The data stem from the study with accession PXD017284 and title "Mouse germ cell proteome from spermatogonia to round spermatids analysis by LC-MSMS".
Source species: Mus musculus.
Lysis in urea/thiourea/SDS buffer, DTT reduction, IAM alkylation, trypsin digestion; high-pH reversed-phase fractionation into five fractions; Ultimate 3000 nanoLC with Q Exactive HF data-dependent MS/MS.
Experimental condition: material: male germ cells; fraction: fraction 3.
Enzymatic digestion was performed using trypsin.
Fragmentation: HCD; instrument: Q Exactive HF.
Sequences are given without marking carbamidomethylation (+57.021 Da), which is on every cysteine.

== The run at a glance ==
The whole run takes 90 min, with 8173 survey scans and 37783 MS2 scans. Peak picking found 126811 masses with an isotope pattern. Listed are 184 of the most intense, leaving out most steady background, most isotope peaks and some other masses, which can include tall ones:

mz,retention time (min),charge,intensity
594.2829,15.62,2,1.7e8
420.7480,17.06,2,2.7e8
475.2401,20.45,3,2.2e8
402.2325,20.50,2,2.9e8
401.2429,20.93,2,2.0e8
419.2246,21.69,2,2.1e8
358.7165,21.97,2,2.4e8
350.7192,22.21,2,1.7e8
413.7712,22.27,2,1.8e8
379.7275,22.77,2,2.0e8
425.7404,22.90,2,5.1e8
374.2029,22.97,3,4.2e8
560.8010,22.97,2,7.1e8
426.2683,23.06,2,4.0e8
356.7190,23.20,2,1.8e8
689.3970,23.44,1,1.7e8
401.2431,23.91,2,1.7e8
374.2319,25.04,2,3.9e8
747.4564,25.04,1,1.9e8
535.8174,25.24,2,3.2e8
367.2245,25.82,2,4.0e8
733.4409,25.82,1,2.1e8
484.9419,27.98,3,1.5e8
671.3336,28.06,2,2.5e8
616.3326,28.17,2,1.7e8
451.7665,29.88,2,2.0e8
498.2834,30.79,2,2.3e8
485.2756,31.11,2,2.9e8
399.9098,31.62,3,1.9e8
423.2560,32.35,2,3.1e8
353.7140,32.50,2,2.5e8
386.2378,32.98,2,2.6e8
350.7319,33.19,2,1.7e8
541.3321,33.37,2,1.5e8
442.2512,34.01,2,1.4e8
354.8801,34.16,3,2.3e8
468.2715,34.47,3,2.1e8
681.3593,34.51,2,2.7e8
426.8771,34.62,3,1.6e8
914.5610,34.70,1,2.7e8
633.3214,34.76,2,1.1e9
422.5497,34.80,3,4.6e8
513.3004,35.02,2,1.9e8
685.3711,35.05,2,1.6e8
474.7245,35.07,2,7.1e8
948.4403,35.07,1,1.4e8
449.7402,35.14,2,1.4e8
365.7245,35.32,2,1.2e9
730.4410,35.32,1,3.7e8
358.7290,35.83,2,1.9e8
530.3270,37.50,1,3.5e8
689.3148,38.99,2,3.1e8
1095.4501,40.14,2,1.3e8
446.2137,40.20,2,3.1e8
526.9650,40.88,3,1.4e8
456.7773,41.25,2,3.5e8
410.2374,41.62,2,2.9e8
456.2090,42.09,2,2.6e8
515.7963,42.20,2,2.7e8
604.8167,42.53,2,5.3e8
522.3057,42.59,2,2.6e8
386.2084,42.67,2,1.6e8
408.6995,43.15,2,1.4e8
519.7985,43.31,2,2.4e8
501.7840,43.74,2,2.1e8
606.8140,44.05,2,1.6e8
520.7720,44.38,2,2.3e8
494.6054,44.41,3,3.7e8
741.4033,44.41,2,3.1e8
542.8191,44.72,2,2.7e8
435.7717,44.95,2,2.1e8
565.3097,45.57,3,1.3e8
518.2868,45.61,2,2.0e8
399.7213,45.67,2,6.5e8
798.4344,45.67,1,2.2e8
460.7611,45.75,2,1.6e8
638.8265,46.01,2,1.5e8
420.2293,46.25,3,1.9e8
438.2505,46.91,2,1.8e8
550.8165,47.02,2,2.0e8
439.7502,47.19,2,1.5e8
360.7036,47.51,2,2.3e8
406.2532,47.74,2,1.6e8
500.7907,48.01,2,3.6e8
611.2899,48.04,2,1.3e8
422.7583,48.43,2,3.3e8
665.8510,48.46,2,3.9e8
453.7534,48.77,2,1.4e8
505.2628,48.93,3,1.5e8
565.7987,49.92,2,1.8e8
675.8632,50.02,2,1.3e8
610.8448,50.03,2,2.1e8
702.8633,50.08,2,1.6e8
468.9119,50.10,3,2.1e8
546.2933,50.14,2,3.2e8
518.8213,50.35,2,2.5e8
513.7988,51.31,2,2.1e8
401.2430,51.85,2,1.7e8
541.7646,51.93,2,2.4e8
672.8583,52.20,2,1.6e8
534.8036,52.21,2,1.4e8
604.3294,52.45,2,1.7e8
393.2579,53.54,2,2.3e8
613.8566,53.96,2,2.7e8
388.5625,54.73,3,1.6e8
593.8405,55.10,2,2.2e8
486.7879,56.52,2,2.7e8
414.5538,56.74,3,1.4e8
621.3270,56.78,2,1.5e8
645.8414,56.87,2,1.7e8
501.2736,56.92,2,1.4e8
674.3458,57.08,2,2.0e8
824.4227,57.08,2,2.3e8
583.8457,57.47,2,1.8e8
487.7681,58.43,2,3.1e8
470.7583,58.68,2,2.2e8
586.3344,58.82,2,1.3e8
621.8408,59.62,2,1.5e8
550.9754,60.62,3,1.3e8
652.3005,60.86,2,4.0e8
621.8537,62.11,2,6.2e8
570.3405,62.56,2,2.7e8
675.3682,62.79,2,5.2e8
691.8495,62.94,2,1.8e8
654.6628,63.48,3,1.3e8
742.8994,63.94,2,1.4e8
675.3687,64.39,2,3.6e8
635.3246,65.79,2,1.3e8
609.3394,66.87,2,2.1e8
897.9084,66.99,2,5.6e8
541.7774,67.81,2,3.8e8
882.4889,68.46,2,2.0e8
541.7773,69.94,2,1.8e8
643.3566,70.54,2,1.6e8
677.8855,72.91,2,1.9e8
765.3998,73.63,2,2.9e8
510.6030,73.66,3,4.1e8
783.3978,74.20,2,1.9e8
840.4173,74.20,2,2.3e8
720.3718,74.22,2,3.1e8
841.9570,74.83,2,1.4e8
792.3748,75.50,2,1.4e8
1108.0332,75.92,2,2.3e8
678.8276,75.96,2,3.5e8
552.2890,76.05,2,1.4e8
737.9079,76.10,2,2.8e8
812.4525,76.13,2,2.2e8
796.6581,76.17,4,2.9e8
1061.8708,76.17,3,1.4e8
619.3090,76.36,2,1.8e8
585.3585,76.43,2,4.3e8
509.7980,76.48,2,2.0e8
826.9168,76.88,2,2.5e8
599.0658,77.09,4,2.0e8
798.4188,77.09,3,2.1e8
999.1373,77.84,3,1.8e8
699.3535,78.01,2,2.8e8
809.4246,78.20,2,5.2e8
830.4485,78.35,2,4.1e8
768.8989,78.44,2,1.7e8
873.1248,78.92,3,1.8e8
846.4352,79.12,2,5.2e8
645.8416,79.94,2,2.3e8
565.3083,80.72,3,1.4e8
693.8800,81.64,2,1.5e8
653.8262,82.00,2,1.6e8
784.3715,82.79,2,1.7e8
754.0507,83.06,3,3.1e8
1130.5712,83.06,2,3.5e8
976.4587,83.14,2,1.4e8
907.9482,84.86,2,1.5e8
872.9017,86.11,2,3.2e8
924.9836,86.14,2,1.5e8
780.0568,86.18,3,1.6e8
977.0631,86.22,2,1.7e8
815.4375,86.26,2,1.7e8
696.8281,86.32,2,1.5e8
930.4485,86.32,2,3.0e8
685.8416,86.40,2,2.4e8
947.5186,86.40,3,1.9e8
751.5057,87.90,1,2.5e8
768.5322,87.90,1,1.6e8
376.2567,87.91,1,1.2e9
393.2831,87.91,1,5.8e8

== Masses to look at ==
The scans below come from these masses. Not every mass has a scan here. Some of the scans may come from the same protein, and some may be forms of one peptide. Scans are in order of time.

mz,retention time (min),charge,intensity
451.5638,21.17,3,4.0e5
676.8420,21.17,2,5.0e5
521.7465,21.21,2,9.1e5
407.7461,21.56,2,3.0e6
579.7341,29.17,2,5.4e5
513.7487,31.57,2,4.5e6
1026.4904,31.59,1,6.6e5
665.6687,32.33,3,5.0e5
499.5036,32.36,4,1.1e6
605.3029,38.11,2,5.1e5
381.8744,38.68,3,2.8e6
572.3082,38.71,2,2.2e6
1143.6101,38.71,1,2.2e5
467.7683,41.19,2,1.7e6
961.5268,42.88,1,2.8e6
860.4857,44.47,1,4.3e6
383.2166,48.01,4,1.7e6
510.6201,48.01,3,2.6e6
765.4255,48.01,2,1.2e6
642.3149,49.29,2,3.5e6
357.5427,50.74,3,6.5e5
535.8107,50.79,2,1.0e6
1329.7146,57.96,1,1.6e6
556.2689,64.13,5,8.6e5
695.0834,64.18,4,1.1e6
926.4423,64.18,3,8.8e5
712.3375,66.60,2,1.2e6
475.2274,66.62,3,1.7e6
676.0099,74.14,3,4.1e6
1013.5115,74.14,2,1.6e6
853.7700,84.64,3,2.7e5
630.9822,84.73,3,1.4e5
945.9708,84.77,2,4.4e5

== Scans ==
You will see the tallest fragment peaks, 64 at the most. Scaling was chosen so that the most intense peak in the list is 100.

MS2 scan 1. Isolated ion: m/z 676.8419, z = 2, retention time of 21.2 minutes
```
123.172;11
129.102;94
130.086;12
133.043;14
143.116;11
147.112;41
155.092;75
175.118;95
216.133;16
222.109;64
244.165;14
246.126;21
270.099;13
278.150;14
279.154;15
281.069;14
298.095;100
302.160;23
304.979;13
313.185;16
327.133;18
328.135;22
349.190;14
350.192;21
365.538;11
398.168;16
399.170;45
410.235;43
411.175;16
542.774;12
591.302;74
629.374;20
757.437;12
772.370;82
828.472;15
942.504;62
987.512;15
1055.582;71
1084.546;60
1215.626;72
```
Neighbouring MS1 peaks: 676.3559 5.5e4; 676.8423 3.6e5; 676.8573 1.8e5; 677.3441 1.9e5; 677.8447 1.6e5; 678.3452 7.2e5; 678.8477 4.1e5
Proposed sequence: HCINAQGQVAVR
Confidence: 0.99
Source protein: U3 small nucleolar RNA-associated protein 25 homolog (Utp25, Q8BTT6)
Assignments:
* 175.118 = y1
* 629.374 = y6
* 757.437 = y7
* 828.472 = y8
* 942.504 = y9
* 1055.582 = y10
* 1215.626 = y11
* 298.095 = b2
* 411.175 = b3
* 270.099 = a2
* 133.043 = imm C(cam)

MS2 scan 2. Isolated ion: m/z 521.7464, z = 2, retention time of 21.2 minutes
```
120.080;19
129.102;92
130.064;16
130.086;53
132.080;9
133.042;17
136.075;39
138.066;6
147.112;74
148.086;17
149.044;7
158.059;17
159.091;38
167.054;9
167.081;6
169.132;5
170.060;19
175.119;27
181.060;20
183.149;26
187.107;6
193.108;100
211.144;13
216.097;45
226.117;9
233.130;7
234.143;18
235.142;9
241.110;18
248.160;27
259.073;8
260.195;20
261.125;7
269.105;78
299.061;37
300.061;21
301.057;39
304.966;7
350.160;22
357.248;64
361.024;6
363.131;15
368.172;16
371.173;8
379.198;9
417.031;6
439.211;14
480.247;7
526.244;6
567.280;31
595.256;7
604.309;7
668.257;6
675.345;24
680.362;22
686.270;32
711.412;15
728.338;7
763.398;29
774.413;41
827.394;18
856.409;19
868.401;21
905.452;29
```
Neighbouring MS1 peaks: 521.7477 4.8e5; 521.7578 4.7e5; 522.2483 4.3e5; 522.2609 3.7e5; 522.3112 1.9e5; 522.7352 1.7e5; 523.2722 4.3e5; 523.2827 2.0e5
Proposed sequence: SQM(ox)LSTMTK
Confidence: 0.99
Source protein: U3 small nucleolar RNA-associated protein 25 homolog (Utp25, Q8BTT6)
Assignments:
* 147.112 = y1
* 248.160 = y2
* 379.198 = y3
* 480.247 = y4
* 567.280 = y5
* 680.362 = y6
* 827.394 = y7
* 216.097 = b2
* 363.131 = b3
* 129.102 = y1-18
* 130.086 = y1-17
* 763.398 = y7-64

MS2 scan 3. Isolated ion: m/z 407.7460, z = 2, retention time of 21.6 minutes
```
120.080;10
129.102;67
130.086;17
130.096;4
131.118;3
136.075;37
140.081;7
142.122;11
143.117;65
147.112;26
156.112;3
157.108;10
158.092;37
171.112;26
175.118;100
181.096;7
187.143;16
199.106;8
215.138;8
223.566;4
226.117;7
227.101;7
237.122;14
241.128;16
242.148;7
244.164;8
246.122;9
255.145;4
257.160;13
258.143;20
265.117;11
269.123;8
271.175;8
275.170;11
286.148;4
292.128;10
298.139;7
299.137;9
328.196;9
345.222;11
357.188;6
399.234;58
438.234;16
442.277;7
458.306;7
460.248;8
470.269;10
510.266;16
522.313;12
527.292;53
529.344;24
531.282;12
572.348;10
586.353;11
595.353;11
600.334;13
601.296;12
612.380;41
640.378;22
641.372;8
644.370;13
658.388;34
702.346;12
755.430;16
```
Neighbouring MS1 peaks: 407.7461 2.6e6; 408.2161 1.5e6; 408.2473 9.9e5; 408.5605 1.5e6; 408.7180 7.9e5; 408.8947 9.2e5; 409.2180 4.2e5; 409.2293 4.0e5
Proposed sequence: REALGLR
Confidence: 0.99
Source protein: Rootletin (Crocc, Q8CJ40)
Assignments:
* 175.118 = y1
* 345.222 = y3
* 458.306 = y4
* 529.344 = y5
* 658.388 = y6
* 286.148 = b2
* 357.188 = b3
* 470.269 = b4
* 527.292 = b5
* 640.378 = b6
* 157.108 = y1-18
* 158.092 = y1-17
* 271.175 = y2-17
* 328.196 = y3-17
* 269.123 = b2-17
* 510.266 = b5-17
* 255.145 = b5-18^2+
* 442.277 = a4
* 612.380 = a6
* 399.234 = prec-17^2+
* 242.148 = internal ALG

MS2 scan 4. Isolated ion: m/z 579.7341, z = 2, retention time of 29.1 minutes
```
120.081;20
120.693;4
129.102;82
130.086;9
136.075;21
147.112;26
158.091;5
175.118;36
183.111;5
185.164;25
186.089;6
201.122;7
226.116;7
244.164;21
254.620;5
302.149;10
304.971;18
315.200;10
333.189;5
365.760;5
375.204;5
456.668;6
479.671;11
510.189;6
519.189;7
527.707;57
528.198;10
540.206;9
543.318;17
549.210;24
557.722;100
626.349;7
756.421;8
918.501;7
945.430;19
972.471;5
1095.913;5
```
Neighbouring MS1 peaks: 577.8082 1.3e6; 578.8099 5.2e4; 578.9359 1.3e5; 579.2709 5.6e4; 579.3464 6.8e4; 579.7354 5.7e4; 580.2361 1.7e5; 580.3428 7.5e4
Proposed sequence: unknown

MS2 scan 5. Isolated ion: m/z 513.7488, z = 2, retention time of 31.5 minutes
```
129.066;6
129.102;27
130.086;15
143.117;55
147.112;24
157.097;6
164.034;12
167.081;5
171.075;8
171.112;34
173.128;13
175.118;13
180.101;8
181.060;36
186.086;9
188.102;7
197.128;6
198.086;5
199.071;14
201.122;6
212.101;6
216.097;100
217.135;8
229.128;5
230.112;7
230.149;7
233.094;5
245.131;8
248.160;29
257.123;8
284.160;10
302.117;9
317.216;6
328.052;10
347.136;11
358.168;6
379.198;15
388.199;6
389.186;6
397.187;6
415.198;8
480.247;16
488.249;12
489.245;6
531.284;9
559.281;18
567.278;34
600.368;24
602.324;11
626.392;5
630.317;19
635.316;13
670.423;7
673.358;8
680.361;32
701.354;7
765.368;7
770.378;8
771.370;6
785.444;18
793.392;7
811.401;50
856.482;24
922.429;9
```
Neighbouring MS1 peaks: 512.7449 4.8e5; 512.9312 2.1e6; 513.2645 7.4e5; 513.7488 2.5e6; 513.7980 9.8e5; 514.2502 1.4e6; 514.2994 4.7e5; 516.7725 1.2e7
Compared with scan 2, this peptide measures about 16.00 Da lighter. Recurring here: scan 2's b2, y1, y2, y3, y4, y5 and y6. Moved by the same mass: that scan's b3 to 347.136, y7 to 811.401.
Proposed sequence: SQMLSTMTK
Confidence: 0.99
Source protein: U3 small nucleolar RNA-associated protein 25 homolog (Utp25, Q8BTT6)
Assignments:
* 147.112 = y1
* 248.160 = y2
* 379.198 = y3
* 480.247 = y4
* 567.278 = y5
* 680.361 = y6
* 811.401 = y7
* 216.097 = b2
* 347.136 = b3
* 129.102 = y1-18
* 130.086 = y1-17
* 230.149 = y2-18
* 793.392 = y7-18
* 922.429 = y8-17
* 198.086 = b2-18
* 199.071 = b2-17
* 188.102 = a2
* 173.128 = internal LS-28
* 201.122 = internal LS
* 217.135 = internal ML-28
* 233.094 = internal TM
* 245.131 = internal ML
Probably co-isolated: RTETAAASLTQQMK (3+, m/z 512.60): b5 559.281, b6 630.317, y5 635.316, b7 701.354

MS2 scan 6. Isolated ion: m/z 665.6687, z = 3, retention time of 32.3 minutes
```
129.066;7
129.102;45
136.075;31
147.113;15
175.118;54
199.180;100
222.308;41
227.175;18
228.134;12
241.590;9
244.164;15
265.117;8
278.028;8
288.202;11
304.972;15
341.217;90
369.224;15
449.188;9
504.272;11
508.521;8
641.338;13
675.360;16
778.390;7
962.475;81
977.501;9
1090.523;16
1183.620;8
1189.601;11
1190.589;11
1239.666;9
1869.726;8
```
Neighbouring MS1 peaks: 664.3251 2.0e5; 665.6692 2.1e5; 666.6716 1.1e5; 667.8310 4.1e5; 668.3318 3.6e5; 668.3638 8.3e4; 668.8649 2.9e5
Proposed sequence: LLGGNSTYVQPSHHSEIR
Confidence: 0.99
Source protein: sn-1-specific diacylglycerol lipase ABHD11 (Abhd11, Q8K4F5)
Assignments:
* 175.118 = y1
* 288.202 = y2
* 504.272 = y4
* 641.338 = y5
* 778.390 = y6
* 962.475 = y8
* 1090.523 = y9
* 1189.601 = y10
* 227.175 = b2
* 341.217 = b4
* 199.180 = a2
* 228.134 = internal VQ
* 265.117 = internal TY
* 449.188 = internal SHHS
* 136.075 = imm Y

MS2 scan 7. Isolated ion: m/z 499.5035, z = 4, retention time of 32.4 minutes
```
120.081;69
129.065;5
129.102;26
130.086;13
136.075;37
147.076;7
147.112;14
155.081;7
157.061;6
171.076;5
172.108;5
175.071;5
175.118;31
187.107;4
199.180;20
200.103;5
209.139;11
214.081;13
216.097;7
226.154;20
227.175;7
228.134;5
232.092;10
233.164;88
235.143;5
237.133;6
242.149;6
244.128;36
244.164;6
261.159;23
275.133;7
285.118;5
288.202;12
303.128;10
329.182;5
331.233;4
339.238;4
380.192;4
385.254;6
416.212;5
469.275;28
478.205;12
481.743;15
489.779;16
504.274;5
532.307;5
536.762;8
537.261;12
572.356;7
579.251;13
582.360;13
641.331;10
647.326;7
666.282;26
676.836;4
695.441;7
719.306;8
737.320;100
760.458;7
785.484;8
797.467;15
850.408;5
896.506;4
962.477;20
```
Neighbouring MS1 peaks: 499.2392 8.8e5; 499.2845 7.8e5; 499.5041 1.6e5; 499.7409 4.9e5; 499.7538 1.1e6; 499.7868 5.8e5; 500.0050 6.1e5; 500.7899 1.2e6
The same neutral mass as scan 6, in a different charge state and at about the same time. Shared peaks include scan 6's b2, y1, y2, y4, y5 and y8.
Proposed sequence: LLGGNSTYVQPSHHSEIR
Confidence: 0.90
Source protein: sn-1-specific diacylglycerol lipase ABHD11 (Abhd11, Q8K4F5)
Assignments:
* 175.118 = y1
* 288.202 = y2
* 504.274 = y4
* 641.331 = y5
* 962.477 = y8
* 481.743 = y8^2+
* 676.836 = y11^2+
* 227.175 = b2
* 244.128 = y4-17^2+
* 536.762 = y9-18^2+
* 537.261 = y9-17^2+
* 199.180 = a2
* 228.134 = internal LGG
* 285.118 = internal NST-18
* 303.128 = internal NST
* 136.075 = imm Y

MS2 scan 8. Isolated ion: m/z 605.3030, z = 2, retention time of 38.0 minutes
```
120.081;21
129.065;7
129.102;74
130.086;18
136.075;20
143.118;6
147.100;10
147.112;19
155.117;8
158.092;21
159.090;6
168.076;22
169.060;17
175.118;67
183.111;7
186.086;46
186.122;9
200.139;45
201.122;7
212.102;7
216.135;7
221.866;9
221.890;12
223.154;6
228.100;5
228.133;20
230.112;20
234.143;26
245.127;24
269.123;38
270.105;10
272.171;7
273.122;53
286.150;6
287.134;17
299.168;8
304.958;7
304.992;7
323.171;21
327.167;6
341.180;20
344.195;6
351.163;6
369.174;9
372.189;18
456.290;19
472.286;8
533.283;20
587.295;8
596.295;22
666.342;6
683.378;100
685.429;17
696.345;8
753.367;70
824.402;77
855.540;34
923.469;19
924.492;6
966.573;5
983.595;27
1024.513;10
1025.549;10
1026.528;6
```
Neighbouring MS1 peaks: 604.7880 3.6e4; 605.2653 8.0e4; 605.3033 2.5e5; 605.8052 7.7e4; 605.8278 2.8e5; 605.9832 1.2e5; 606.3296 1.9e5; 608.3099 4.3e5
Proposed sequence: QGTVAGYGMVAR
Confidence: 0.99
Source protein: N-lysine methyltransferase SETD6 (Setd6, Q9CWY3)
Assignments:
* 175.118 = y1
* 533.283 = y5
* 696.345 = y6
* 753.367 = y7
* 824.402 = y8
* 923.469 = y9
* 1024.513 = y10
* 186.086 = b2
* 287.134 = b3
* 168.076 = b2-18
* 169.060 = b2-17
* 269.123 = b3-18
* 270.105 = b3-17
* 369.174 = b4-17
* 158.092 = a2
* 596.295 = prec-18^2+
* 228.133 = internal VAG
* 136.075 = imm Y

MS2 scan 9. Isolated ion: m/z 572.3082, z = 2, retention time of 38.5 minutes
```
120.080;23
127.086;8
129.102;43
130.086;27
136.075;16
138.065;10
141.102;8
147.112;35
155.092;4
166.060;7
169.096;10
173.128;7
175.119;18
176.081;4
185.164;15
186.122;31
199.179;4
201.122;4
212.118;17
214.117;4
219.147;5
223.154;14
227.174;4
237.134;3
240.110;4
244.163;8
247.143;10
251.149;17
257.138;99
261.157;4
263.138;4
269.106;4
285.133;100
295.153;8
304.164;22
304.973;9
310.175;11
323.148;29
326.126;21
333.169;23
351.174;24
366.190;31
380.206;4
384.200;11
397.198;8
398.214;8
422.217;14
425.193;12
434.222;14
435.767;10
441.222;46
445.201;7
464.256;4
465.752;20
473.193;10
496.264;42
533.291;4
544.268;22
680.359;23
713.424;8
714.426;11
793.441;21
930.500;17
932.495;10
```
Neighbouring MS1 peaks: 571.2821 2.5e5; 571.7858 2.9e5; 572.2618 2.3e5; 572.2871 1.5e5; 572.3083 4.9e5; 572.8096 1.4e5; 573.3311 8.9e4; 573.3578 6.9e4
Proposed sequence: NVHLFVTGEK
Confidence: 0.99
Source protein: U3 small nucleolar RNA-associated protein 25 homolog (Utp25, Q8BTT6)
Assignments:
* 147.112 = y1
* 434.222 = y4
* 533.291 = y5
* 680.359 = y6
* 793.441 = y7
* 930.500 = y8
* 465.752 = y8^2+
* 214.117 = b2
* 351.174 = b3
* 464.256 = b4
* 129.102 = y1-18
* 130.086 = y1-17
* 333.169 = b3-18
* 186.122 = a2
* 398.214 = internal HLF
* 120.080 = imm F

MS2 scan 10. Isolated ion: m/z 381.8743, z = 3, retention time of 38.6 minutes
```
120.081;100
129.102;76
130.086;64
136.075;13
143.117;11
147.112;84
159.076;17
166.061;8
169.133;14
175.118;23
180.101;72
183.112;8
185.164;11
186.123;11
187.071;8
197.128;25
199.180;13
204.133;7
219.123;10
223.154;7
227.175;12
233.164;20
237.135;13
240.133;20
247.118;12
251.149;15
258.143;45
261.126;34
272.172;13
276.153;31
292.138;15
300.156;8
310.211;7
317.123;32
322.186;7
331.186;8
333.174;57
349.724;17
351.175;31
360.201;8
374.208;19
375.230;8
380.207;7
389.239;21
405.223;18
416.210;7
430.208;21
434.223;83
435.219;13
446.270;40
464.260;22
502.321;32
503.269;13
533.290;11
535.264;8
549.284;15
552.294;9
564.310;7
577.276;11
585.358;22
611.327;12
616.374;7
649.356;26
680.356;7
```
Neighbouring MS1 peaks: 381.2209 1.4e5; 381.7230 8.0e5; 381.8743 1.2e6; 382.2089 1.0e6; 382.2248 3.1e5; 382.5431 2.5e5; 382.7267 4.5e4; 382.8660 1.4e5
Same neutral mass as scan 9, at another charge and at about the same time. Shared peaks include scan 9's b3, b4, y1, y4, y5 and y6.
Proposed sequence: NVHLFVTGEK
Confidence: 0.99
Source protein: U3 small nucleolar RNA-associated protein 25 homolog (Utp25, Q8BTT6)
Assignments:
* 147.112 = y1
* 276.153 = y2
* 333.174 = y3
* 434.223 = y4
* 533.290 = y5
* 680.356 = y6
* 351.175 = b3
* 464.260 = b4
* 611.327 = b5
* 129.102 = y1-18
* 130.086 = y1-17
* 258.143 = y2-18
* 416.210 = y4-18
* 186.123 = a2
* 120.081 = imm F

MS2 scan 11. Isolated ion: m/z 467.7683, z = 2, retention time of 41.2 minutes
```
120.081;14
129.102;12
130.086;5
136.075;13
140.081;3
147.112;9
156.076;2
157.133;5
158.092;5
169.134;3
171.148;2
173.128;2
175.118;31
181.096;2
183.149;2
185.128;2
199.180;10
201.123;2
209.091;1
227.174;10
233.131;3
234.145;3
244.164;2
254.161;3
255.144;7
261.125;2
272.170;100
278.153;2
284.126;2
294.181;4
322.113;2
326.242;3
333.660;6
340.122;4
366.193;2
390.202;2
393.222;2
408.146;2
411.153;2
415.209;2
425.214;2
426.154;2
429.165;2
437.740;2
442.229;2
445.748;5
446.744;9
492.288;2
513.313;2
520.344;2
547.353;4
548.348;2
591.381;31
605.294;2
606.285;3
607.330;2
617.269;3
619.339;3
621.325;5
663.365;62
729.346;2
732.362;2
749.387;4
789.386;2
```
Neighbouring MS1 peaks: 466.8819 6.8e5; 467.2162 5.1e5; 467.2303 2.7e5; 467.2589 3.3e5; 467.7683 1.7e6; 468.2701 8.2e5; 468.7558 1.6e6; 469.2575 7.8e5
Proposed sequence: unidentified

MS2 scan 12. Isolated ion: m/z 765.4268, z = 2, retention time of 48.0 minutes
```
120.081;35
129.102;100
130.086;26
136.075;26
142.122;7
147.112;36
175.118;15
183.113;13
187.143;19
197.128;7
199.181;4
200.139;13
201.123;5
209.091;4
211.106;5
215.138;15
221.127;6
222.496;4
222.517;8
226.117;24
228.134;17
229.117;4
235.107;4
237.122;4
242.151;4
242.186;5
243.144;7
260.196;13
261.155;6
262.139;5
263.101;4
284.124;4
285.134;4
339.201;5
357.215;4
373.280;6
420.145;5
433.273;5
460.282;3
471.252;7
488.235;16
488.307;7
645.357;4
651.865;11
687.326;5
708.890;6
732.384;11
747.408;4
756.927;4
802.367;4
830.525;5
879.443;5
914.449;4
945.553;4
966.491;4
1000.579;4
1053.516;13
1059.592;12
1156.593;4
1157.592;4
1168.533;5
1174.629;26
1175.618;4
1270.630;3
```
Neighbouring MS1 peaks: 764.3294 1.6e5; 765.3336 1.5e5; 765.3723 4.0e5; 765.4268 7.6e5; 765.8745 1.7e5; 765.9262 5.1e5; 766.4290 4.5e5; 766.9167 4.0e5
Proposed sequence: LNKDNDTLKDLLK
Confidence: 0.99
Source protein: Golgi reassembly-stacking protein 2 (Gorasp2, Q99JX3)
Assignments:
* 147.112 = y1
* 260.196 = y2
* 373.280 = y3
* 488.307 = y4
* 830.525 = y7
* 945.553 = y8
* 1059.592 = y9
* 1174.629 = y10
* 651.865 = y11^2+
* 708.890 = y12^2+
* 228.134 = b2
* 471.252 = b4
* 914.449 = b8
* 1157.592 = b10
* 129.102 = y1-18
* 130.086 = y1-17
* 242.186 = y2-18
* 211.106 = b2-17
* 339.201 = b3-17
* 200.139 = a2
* 756.927 = prec-17^2+
* 357.215 = internal LKD

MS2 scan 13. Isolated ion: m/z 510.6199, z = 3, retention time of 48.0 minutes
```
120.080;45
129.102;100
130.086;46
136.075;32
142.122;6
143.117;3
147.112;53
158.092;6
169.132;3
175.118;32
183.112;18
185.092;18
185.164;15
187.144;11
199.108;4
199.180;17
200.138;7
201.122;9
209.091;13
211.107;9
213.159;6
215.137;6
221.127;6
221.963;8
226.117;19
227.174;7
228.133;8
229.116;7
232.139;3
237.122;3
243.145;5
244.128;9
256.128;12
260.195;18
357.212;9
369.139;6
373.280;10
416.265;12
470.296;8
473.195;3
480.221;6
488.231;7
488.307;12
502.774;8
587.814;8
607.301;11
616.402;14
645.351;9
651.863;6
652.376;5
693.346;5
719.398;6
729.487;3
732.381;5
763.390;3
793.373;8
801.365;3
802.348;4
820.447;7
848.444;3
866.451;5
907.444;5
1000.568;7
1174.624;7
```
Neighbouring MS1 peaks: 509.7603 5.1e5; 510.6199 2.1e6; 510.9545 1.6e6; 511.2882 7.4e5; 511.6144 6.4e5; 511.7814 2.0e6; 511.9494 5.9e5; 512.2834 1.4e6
Same neutral mass as scan 12, at another charge and at about the same time. Shared peaks include scan 12's b2, y1, y2, y3, y4, y10 and y11^2+.
Proposed sequence: LNKDNDTLKDLLK
Confidence: 0.99
Source protein: Golgi reassembly-stacking protein 2 (Gorasp2, Q99JX3)
Assignments:
* 147.112 = y1
* 260.195 = y2
* 373.280 = y3
* 187.144 = y3^2+
* 488.307 = y4
* 616.402 = y5
* 729.487 = y6
* 1174.624 = y10
* 587.814 = y10^2+
* 651.863 = y11^2+
* 228.133 = b2
* 801.365 = b7
* 129.102 = y1-18
* 130.086 = y1-17
* 470.296 = y4-18
* 211.107 = b2-17
* 200.138 = a2
* 357.212 = internal LKD
* 473.195 = internal KDND

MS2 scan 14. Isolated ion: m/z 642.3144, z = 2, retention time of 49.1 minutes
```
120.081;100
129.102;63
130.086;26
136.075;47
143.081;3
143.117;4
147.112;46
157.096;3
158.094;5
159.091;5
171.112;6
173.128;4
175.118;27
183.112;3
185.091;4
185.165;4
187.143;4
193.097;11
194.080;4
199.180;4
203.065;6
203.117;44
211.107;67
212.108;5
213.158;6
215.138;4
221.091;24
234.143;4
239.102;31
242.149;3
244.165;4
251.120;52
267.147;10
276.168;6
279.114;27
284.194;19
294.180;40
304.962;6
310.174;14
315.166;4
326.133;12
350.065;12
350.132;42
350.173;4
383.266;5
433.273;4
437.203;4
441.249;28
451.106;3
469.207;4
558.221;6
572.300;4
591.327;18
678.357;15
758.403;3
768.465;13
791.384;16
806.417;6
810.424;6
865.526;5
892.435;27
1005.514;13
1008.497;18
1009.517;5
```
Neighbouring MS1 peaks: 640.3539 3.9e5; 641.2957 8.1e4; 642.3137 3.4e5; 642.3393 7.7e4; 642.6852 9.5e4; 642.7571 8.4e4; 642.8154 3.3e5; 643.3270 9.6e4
Proposed sequence: FMITGGSLQDSK
Confidence: 0.90
Source protein: Deoxyribonuclease TATDN1 (Tatdn1, Q6P8M1)
Assignments:
* 147.112 = y1
* 234.143 = y2
* 791.384 = y8
* 892.435 = y9
* 1005.514 = y10
* 279.114 = b2
* 129.102 = y1-18
* 130.086 = y1-17
* 572.300 = y5-18
* 251.120 = a2
* 315.166 = internal GGSL
* 120.081 = imm F

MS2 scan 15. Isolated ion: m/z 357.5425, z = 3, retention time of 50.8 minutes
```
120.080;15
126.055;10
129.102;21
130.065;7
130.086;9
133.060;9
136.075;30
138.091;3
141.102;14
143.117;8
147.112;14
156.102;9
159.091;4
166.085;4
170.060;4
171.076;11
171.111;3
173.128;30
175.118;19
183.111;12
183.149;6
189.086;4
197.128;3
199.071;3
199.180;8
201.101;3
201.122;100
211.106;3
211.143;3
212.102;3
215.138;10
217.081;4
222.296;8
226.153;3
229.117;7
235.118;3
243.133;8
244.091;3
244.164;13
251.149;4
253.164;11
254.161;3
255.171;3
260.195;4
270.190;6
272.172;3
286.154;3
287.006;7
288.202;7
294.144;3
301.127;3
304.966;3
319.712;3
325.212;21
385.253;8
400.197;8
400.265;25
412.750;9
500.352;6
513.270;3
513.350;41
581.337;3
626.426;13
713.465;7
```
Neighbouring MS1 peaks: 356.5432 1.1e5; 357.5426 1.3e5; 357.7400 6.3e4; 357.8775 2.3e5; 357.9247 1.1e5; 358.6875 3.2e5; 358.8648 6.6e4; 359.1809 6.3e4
Proposed sequence: DLESIIRPK
Confidence: 0.99
Source protein: tRNA-queuosine alpha-mannosyltransferase (Gtdc1, Q8BW56)
Assignments:
* 147.112 = y1
* 244.164 = y2
* 400.265 = y3
* 513.350 = y4
* 626.426 = y5
* 713.465 = y6
* 229.117 = b2
* 129.102 = y1-18
* 130.086 = y1-17
* 226.153 = y2-18
* 412.750 = y7-18^2+
* 211.106 = b2-18
* 201.122 = a2

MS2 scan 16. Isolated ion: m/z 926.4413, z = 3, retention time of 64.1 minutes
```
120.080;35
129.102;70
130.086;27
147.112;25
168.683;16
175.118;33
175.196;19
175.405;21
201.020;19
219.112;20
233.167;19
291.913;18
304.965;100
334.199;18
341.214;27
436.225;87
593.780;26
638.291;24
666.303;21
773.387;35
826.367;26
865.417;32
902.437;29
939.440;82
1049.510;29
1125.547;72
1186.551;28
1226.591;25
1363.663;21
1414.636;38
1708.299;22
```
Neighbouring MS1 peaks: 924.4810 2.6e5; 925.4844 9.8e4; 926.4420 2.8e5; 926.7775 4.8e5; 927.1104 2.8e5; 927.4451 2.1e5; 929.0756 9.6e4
Proposed sequence: FVRPSADEFHLDHTSVLSTSDFGGR
Confidence: 0.99
Source protein: Rho GTPase-activating protein 35 (Arhgap35, Q91YM2)
Assignments:
* 175.118 = y1
* 436.225 = y4
* 638.291 = y6
* 826.367 = y8
* 939.440 = y9
* 1125.547 = y11
* 1226.591 = y12
* 1363.663 = y13
* 773.387 = b7
* 902.437 = b8
* 1049.510 = b9
* 1186.551 = b10
* 593.780 = b10^2+
* 1414.636 = b12
* 120.080 = imm F

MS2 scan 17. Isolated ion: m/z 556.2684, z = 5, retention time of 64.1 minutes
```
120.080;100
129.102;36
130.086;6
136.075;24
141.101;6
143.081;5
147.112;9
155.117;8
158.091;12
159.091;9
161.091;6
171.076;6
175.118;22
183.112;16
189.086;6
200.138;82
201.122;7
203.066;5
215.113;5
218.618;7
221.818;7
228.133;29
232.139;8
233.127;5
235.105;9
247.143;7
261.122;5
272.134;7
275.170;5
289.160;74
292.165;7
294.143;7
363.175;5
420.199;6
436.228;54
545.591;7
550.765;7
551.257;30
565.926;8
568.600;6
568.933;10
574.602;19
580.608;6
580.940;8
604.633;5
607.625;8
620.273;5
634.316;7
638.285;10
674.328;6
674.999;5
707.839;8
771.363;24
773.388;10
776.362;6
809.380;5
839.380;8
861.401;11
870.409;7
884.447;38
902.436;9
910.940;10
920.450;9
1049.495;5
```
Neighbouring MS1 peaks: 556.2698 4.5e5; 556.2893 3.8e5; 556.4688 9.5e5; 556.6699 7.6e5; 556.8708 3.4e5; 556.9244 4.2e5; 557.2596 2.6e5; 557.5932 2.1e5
The same neutral mass as scan 16, in a different charge state and at about the same time. Shared peaks include scan 16's b7, b8, b9, y1, y4 and y6.
Proposed sequence: FVRPSADEFHLDHTSVLSTSDFGGR
Confidence: 0.99
Source protein: Rho GTPase-activating protein 35 (Arhgap35, Q91YM2)
Assignments:
* 175.118 = y1
* 232.139 = y2
* 289.160 = y3
* 436.228 = y4
* 218.618 = y4^2+
* 551.257 = y5
* 638.285 = y6
* 247.143 = b2
* 773.388 = b7
* 902.436 = b8
* 1049.495 = b9
* 707.839 = b12^2+
* 776.362 = b13^2+
* 870.409 = b15^2+
* 580.608 = b15^3+
* 158.091 = y1-17
* 215.113 = y2-17
* 272.134 = y3-17
* 620.273 = y6-18
* 861.401 = b15-18^2+
* 910.940 = b16-18^2+
* 161.091 = internal TS-28
* 171.076 = internal TS-18
* 183.112 = internal LS-18
* 189.086 = internal TS
* 201.122 = internal LS
* 203.066 = internal SD
* 120.080 = imm F
* 580.940 = b15^3+ iso1

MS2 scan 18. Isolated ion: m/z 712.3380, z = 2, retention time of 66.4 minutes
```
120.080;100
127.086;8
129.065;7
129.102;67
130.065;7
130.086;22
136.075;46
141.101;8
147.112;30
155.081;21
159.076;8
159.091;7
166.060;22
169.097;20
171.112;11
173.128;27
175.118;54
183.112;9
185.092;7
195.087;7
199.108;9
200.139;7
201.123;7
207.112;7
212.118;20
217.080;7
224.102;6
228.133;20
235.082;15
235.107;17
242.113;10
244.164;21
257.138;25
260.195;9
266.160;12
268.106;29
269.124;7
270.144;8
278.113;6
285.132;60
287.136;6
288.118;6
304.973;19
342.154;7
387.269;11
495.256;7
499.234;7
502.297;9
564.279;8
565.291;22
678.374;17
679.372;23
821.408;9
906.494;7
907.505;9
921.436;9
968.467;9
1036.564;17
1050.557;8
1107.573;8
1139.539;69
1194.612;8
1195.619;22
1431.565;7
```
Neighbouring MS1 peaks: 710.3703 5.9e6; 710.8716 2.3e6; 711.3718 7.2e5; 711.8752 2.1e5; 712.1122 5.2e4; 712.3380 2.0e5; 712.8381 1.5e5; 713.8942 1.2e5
Proposed sequence: FHGNFGFDDLVR
Confidence: 0.99
Source protein: HCLS1-associated protein X-1 (Hax1, O35387)
Assignments:
* 175.118 = y1
* 387.269 = y3
* 502.297 = y4
* 821.408 = y7
* 968.467 = y8
* 1139.539 = y10
* 285.132 = b2
* 342.154 = b3
* 257.138 = a2
* 120.080 = imm F

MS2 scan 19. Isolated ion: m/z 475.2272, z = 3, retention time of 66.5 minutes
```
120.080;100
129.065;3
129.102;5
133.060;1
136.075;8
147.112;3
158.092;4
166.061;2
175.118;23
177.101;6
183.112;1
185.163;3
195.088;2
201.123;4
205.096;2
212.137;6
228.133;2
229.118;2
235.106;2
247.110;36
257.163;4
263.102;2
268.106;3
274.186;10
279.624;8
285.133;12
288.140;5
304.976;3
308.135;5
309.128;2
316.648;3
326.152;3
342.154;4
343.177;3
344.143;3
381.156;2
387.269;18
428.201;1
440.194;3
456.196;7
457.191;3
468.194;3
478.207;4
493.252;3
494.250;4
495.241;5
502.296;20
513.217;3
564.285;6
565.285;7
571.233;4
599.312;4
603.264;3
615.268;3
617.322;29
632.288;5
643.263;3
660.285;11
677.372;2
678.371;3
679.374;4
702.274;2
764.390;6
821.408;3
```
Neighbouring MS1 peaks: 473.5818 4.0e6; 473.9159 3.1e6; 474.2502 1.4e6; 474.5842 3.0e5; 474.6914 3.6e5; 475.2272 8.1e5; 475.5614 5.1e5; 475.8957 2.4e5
The same neutral mass as scan 18, in a different charge state and at about the same time. The peaks in common include that scan's b2, b3, y1, y3, y4 and y7.
Proposed sequence: FHGNFGFDDLVR
Confidence: 0.99
Source protein: HCLS1-associated protein X-1 (Hax1, O35387)
Assignments:
* 175.118 = y1
* 274.186 = y2
* 387.269 = y3
* 502.296 = y4
* 617.322 = y5
* 764.390 = y6
* 821.408 = y7
* 285.133 = b2
* 342.154 = b3
* 456.196 = b4
* 603.264 = b5
* 660.285 = b6
* 158.092 = y1-17
* 599.312 = y5-18
* 643.263 = b6-17
* 428.201 = a4
* 632.288 = a6
* 177.101 = internal FG-28
* 195.088 = internal HG
* 201.123 = internal DL-28
* 205.096 = internal FG
* 229.118 = internal DL
* 235.106 = internal FD-28
* 263.102 = internal FD
* 309.128 = internal HGN
* 344.143 = internal DDL
* 120.080 = imm F

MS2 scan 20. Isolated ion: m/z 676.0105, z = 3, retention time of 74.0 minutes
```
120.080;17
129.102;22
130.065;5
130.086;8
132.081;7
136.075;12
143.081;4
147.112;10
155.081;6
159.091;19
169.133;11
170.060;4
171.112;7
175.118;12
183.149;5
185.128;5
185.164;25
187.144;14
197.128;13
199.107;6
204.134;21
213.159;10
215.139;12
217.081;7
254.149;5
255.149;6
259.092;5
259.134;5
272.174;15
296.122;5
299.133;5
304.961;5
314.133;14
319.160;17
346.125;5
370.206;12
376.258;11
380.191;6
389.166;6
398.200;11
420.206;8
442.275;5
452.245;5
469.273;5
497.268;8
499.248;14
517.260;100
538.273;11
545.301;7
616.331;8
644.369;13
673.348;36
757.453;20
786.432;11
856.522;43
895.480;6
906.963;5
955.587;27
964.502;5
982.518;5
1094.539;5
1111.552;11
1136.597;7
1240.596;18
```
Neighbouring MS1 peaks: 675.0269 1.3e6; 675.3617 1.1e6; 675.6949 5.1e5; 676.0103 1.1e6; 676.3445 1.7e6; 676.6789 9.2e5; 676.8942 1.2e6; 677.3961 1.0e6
Proposed sequence: WITHPLFSEELGVPTDGK
Confidence: 0.99
Source protein: tRNA pseudouridine synthase Pus10 (Pus10, Q9D3U0)
Assignments:
* 147.112 = y1
* 204.134 = y2
* 319.160 = y3
* 420.206 = y4
* 517.260 = y5
* 259.134 = y5^2+
* 616.331 = y6
* 673.348 = y7
* 786.432 = y8
* 538.273 = b4
* 895.480 = b7
* 982.518 = b8
* 1111.552 = b9
* 1240.596 = b10
* 129.102 = y1-18
* 130.086 = y1-17
* 499.248 = y5-18
* 964.502 = b8-18
* 272.174 = a2
* 169.133 = internal VP-28
* 171.112 = internal LG
* 187.144 = internal IT-28
* 197.128 = internal VP
* 199.107 = internal PT
* 215.139 = internal IT
* 217.081 = internal SE
* 254.149 = internal GVP
* 259.092 = internal EE
* 296.122 = internal PTD-18
* 314.133 = internal PTD
* 346.125 = internal SEE
* 120.080 = imm F
* 159.091 = imm W
Probably co-isolated: SGGPVVVLVQLER (2+, m/z 676.89): y1 175.118, b4 299.133, b5 398.200, b6 497.268, y4 545.301, y5 644.369, y6 757.453, y7 856.522, y8 955.587

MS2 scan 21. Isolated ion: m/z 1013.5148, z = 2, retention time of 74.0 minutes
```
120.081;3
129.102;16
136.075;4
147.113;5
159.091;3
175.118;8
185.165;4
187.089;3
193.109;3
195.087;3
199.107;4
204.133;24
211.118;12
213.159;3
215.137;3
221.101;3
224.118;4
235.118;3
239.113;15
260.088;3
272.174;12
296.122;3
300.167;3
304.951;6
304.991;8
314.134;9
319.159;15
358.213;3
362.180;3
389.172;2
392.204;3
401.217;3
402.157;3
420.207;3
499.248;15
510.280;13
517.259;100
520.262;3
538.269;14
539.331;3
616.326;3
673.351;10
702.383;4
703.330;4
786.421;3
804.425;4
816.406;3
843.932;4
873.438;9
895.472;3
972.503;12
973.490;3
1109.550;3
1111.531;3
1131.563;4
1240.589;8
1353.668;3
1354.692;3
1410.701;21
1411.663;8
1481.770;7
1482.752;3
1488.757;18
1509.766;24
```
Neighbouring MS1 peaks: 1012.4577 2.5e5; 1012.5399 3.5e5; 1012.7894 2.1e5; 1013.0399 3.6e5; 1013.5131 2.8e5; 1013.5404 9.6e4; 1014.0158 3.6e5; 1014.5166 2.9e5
Same neutral mass as scan 20, at another charge and at about the same time. The peaks in common include scan 20's y1, y2, y3, y4, y5, y6, y7 and y8.
Proposed sequence: WITHPLFSEELGVPTDGK
Confidence: 0.99
Source protein: tRNA pseudouridine synthase Pus10 (Pus10, Q9D3U0)
Assignments:
* 147.113 = y1
* 204.133 = y2
* 319.159 = y3
* 420.207 = y4
* 517.259 = y5
* 616.326 = y6
* 673.351 = y7
* 786.421 = y8
* 1131.563 = y11
* 1488.757 = y14
* 300.167 = b2
* 401.217 = b3
* 538.269 = b4
* 895.472 = b7
* 1111.531 = b9
* 1240.589 = b10
* 1353.668 = b11
* 1410.701 = b12
* 1509.766 = b13
* 129.102 = y1-18
* 499.248 = y5-18
* 520.262 = b4-18
* 272.174 = a2
* 510.280 = a4
* 1481.770 = a13
* 199.107 = internal PT
* 211.118 = internal TH-28
* 215.137 = internal IT
* 221.101 = internal TH-18
* 235.118 = internal HP
* 239.113 = internal TH
* 296.122 = internal PTD-18
* 314.134 = internal PTD
* 358.213 = internal PLF
* 703.330 = internal PLFSEE
* 120.081 = imm F
* 159.091 = imm W

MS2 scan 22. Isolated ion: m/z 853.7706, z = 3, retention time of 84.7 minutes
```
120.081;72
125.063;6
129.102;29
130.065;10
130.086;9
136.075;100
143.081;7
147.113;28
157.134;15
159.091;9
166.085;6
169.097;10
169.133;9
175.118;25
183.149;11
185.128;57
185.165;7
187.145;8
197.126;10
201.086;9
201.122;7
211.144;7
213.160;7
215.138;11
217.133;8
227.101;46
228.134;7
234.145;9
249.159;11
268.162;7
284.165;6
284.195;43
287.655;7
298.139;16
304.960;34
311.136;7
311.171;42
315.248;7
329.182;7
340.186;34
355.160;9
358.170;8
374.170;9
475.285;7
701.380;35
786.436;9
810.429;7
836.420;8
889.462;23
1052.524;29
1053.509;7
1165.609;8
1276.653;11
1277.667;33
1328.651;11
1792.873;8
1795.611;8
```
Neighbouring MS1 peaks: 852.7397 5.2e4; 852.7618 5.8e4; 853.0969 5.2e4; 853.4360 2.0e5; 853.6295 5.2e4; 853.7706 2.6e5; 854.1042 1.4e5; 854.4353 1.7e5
Proposed sequence: ALVYPEIFPAEYLYSTPEQLSK isolated at M+1
Confidence: 0.99
Source protein: tRNA-queuosine alpha-mannosyltransferase (Gtdc1, Q8BW56)
Assignments:
* 147.113 = y1
* 234.145 = y2
* 475.285 = y4
* 701.380 = y6
* 889.462 = y8
* 1052.524 = y9
* 1165.609 = y10
* 1328.651 = y11
* 185.128 = b2
* 284.195 = b3
* 786.436 = b7
* 129.102 = y1-18
* 130.086 = y1-17
* 157.134 = a2
* 169.097 = internal PA
* 185.165 = internal LV-28
* 201.086 = internal AE
* 201.122 = internal LS
* 213.160 = internal LV
* 227.101 = internal PE
* 298.139 = internal PAE
* 311.171 = internal QLS-18
* 329.182 = internal QLS
* 340.186 = internal PEI
* 355.160 = internal PEQ
* 120.081 = imm F
* 136.075 = imm Y

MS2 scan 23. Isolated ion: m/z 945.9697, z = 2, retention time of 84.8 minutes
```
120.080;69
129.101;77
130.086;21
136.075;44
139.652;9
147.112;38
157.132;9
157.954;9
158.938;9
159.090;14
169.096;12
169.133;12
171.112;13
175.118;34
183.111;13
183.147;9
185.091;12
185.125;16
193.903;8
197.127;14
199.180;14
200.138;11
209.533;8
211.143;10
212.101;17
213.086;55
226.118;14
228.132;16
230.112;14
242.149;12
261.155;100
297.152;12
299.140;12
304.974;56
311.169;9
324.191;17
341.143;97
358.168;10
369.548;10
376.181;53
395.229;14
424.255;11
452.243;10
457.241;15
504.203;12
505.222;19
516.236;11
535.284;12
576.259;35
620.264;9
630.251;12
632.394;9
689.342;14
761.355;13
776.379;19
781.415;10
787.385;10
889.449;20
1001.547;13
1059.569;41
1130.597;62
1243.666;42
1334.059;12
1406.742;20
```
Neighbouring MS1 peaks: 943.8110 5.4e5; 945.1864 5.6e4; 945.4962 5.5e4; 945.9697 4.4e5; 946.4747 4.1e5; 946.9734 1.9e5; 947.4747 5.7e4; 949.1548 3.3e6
Proposed sequence: GSPDQYLAGLLSLAEN(deam)NK
Confidence: 0.90
Lower-ranked matches: GSPDQYLAGLLSLAENN(deam)K (0.05)
Source protein: Deoxyribonuclease TATDN1 (Tatdn1, Q6P8M1)
Assignments (best match):
* 147.112 = y1
* 261.155 = y2
* 376.181 = y3
* 505.222 = y4
* 576.259 = y5
* 689.342 = y6
* 776.379 = y7
* 889.449 = y8
* 1059.569 = y10
* 1130.597 = y11
* 1406.742 = y13
* 129.101 = y1-18
* 130.086 = y1-17
* 358.168 = y3-18
* 630.251 = b6-18
* 242.149 = internal LAG
* 341.143 = internal PDQ
* 504.203 = internal PDQY
* 136.075 = imm Y

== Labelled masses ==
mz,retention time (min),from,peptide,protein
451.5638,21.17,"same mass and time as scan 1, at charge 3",HCINAQGQVAVR,Utp25
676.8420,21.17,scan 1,HCINAQGQVAVR,Utp25
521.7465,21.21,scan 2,SQM(ox)LSTMTK,Utp25
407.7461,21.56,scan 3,REALGLR,Crocc
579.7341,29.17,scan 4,unknown,-
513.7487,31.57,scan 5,SQMLSTMTK,Utp25
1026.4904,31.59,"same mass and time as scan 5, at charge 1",SQMLSTMTK,Utp25
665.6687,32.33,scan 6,LLGGNSTYVQPSHHSEIR,Abhd11
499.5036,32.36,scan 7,LLGGNSTYVQPSHHSEIR,Abhd11
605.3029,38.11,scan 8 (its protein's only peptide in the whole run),QGTVAGYGMVAR,Setd6 (rests on one peptide)
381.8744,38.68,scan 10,NVHLFVTGEK,Utp25
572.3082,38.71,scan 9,NVHLFVTGEK,Utp25
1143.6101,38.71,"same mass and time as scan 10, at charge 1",NVHLFVTGEK,Utp25
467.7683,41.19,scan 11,unknown,-
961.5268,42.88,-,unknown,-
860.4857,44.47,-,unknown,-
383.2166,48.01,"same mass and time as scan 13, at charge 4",LNKDNDTLKDLLK,Gorasp2
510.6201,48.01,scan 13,LNKDNDTLKDLLK,Gorasp2
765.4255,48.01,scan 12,LNKDNDTLKDLLK,Gorasp2
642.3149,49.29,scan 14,FMITGGSLQDSK,Tatdn1
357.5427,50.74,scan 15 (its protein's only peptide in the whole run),DLESIIRPK,Gtdc1 (rests on one peptide)
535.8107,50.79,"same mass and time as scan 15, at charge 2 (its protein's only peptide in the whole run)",DLESIIRPK,Gtdc1 (rests on one peptide)
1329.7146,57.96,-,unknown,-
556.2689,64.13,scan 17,FVRPSADEFHLDHTSVLSTSDFGGR,Arhgap35
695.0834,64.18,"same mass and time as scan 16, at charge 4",FVRPSADEFHLDHTSVLSTSDFGGR,Arhgap35
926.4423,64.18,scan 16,FVRPSADEFHLDHTSVLSTSDFGGR,Arhgap35
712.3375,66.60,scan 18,FHGNFGFDDLVR,Hax1
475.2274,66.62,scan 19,FHGNFGFDDLVR,Hax1
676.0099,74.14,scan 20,WITHPLFSEELGVPTDGK,Pus10
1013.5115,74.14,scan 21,WITHPLFSEELGVPTDGK,Pus10
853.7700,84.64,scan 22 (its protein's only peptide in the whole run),ALVYPEIFPAEYLYSTPEQLSK isolated at M+1,Gtdc1 (rests on one peptide)
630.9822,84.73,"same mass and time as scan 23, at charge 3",GSPDQYLAGLLSLAEN(deam)NK (site uncertain),Tatdn1
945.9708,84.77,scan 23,GSPDQYLAGLLSLAEN(deam)NK (site uncertain),Tatdn1

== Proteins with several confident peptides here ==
- Scans 1, 2, 5, 9 and 10: 3 peptides of U3 small nucleolar RNA-associated protein 25 homolog (Utp25, Q8BTT6). These scans cover residues 10-18, 565-576 and 763-772 of its 772 residues.
- Scans 14 and 23: 2 peptides of Deoxyribonuclease TATDN1 (Tatdn1, Q6P8M1). These scans cover residues 47-58 and 87-104 of its 295 residues.
- Scans 15 and 22: 2 peptides of tRNA-queuosine alpha-mannosyltransferase (Gtdc1, Q8BW56). These scans cover residues 151-159 and 379-400 of its 445 residues.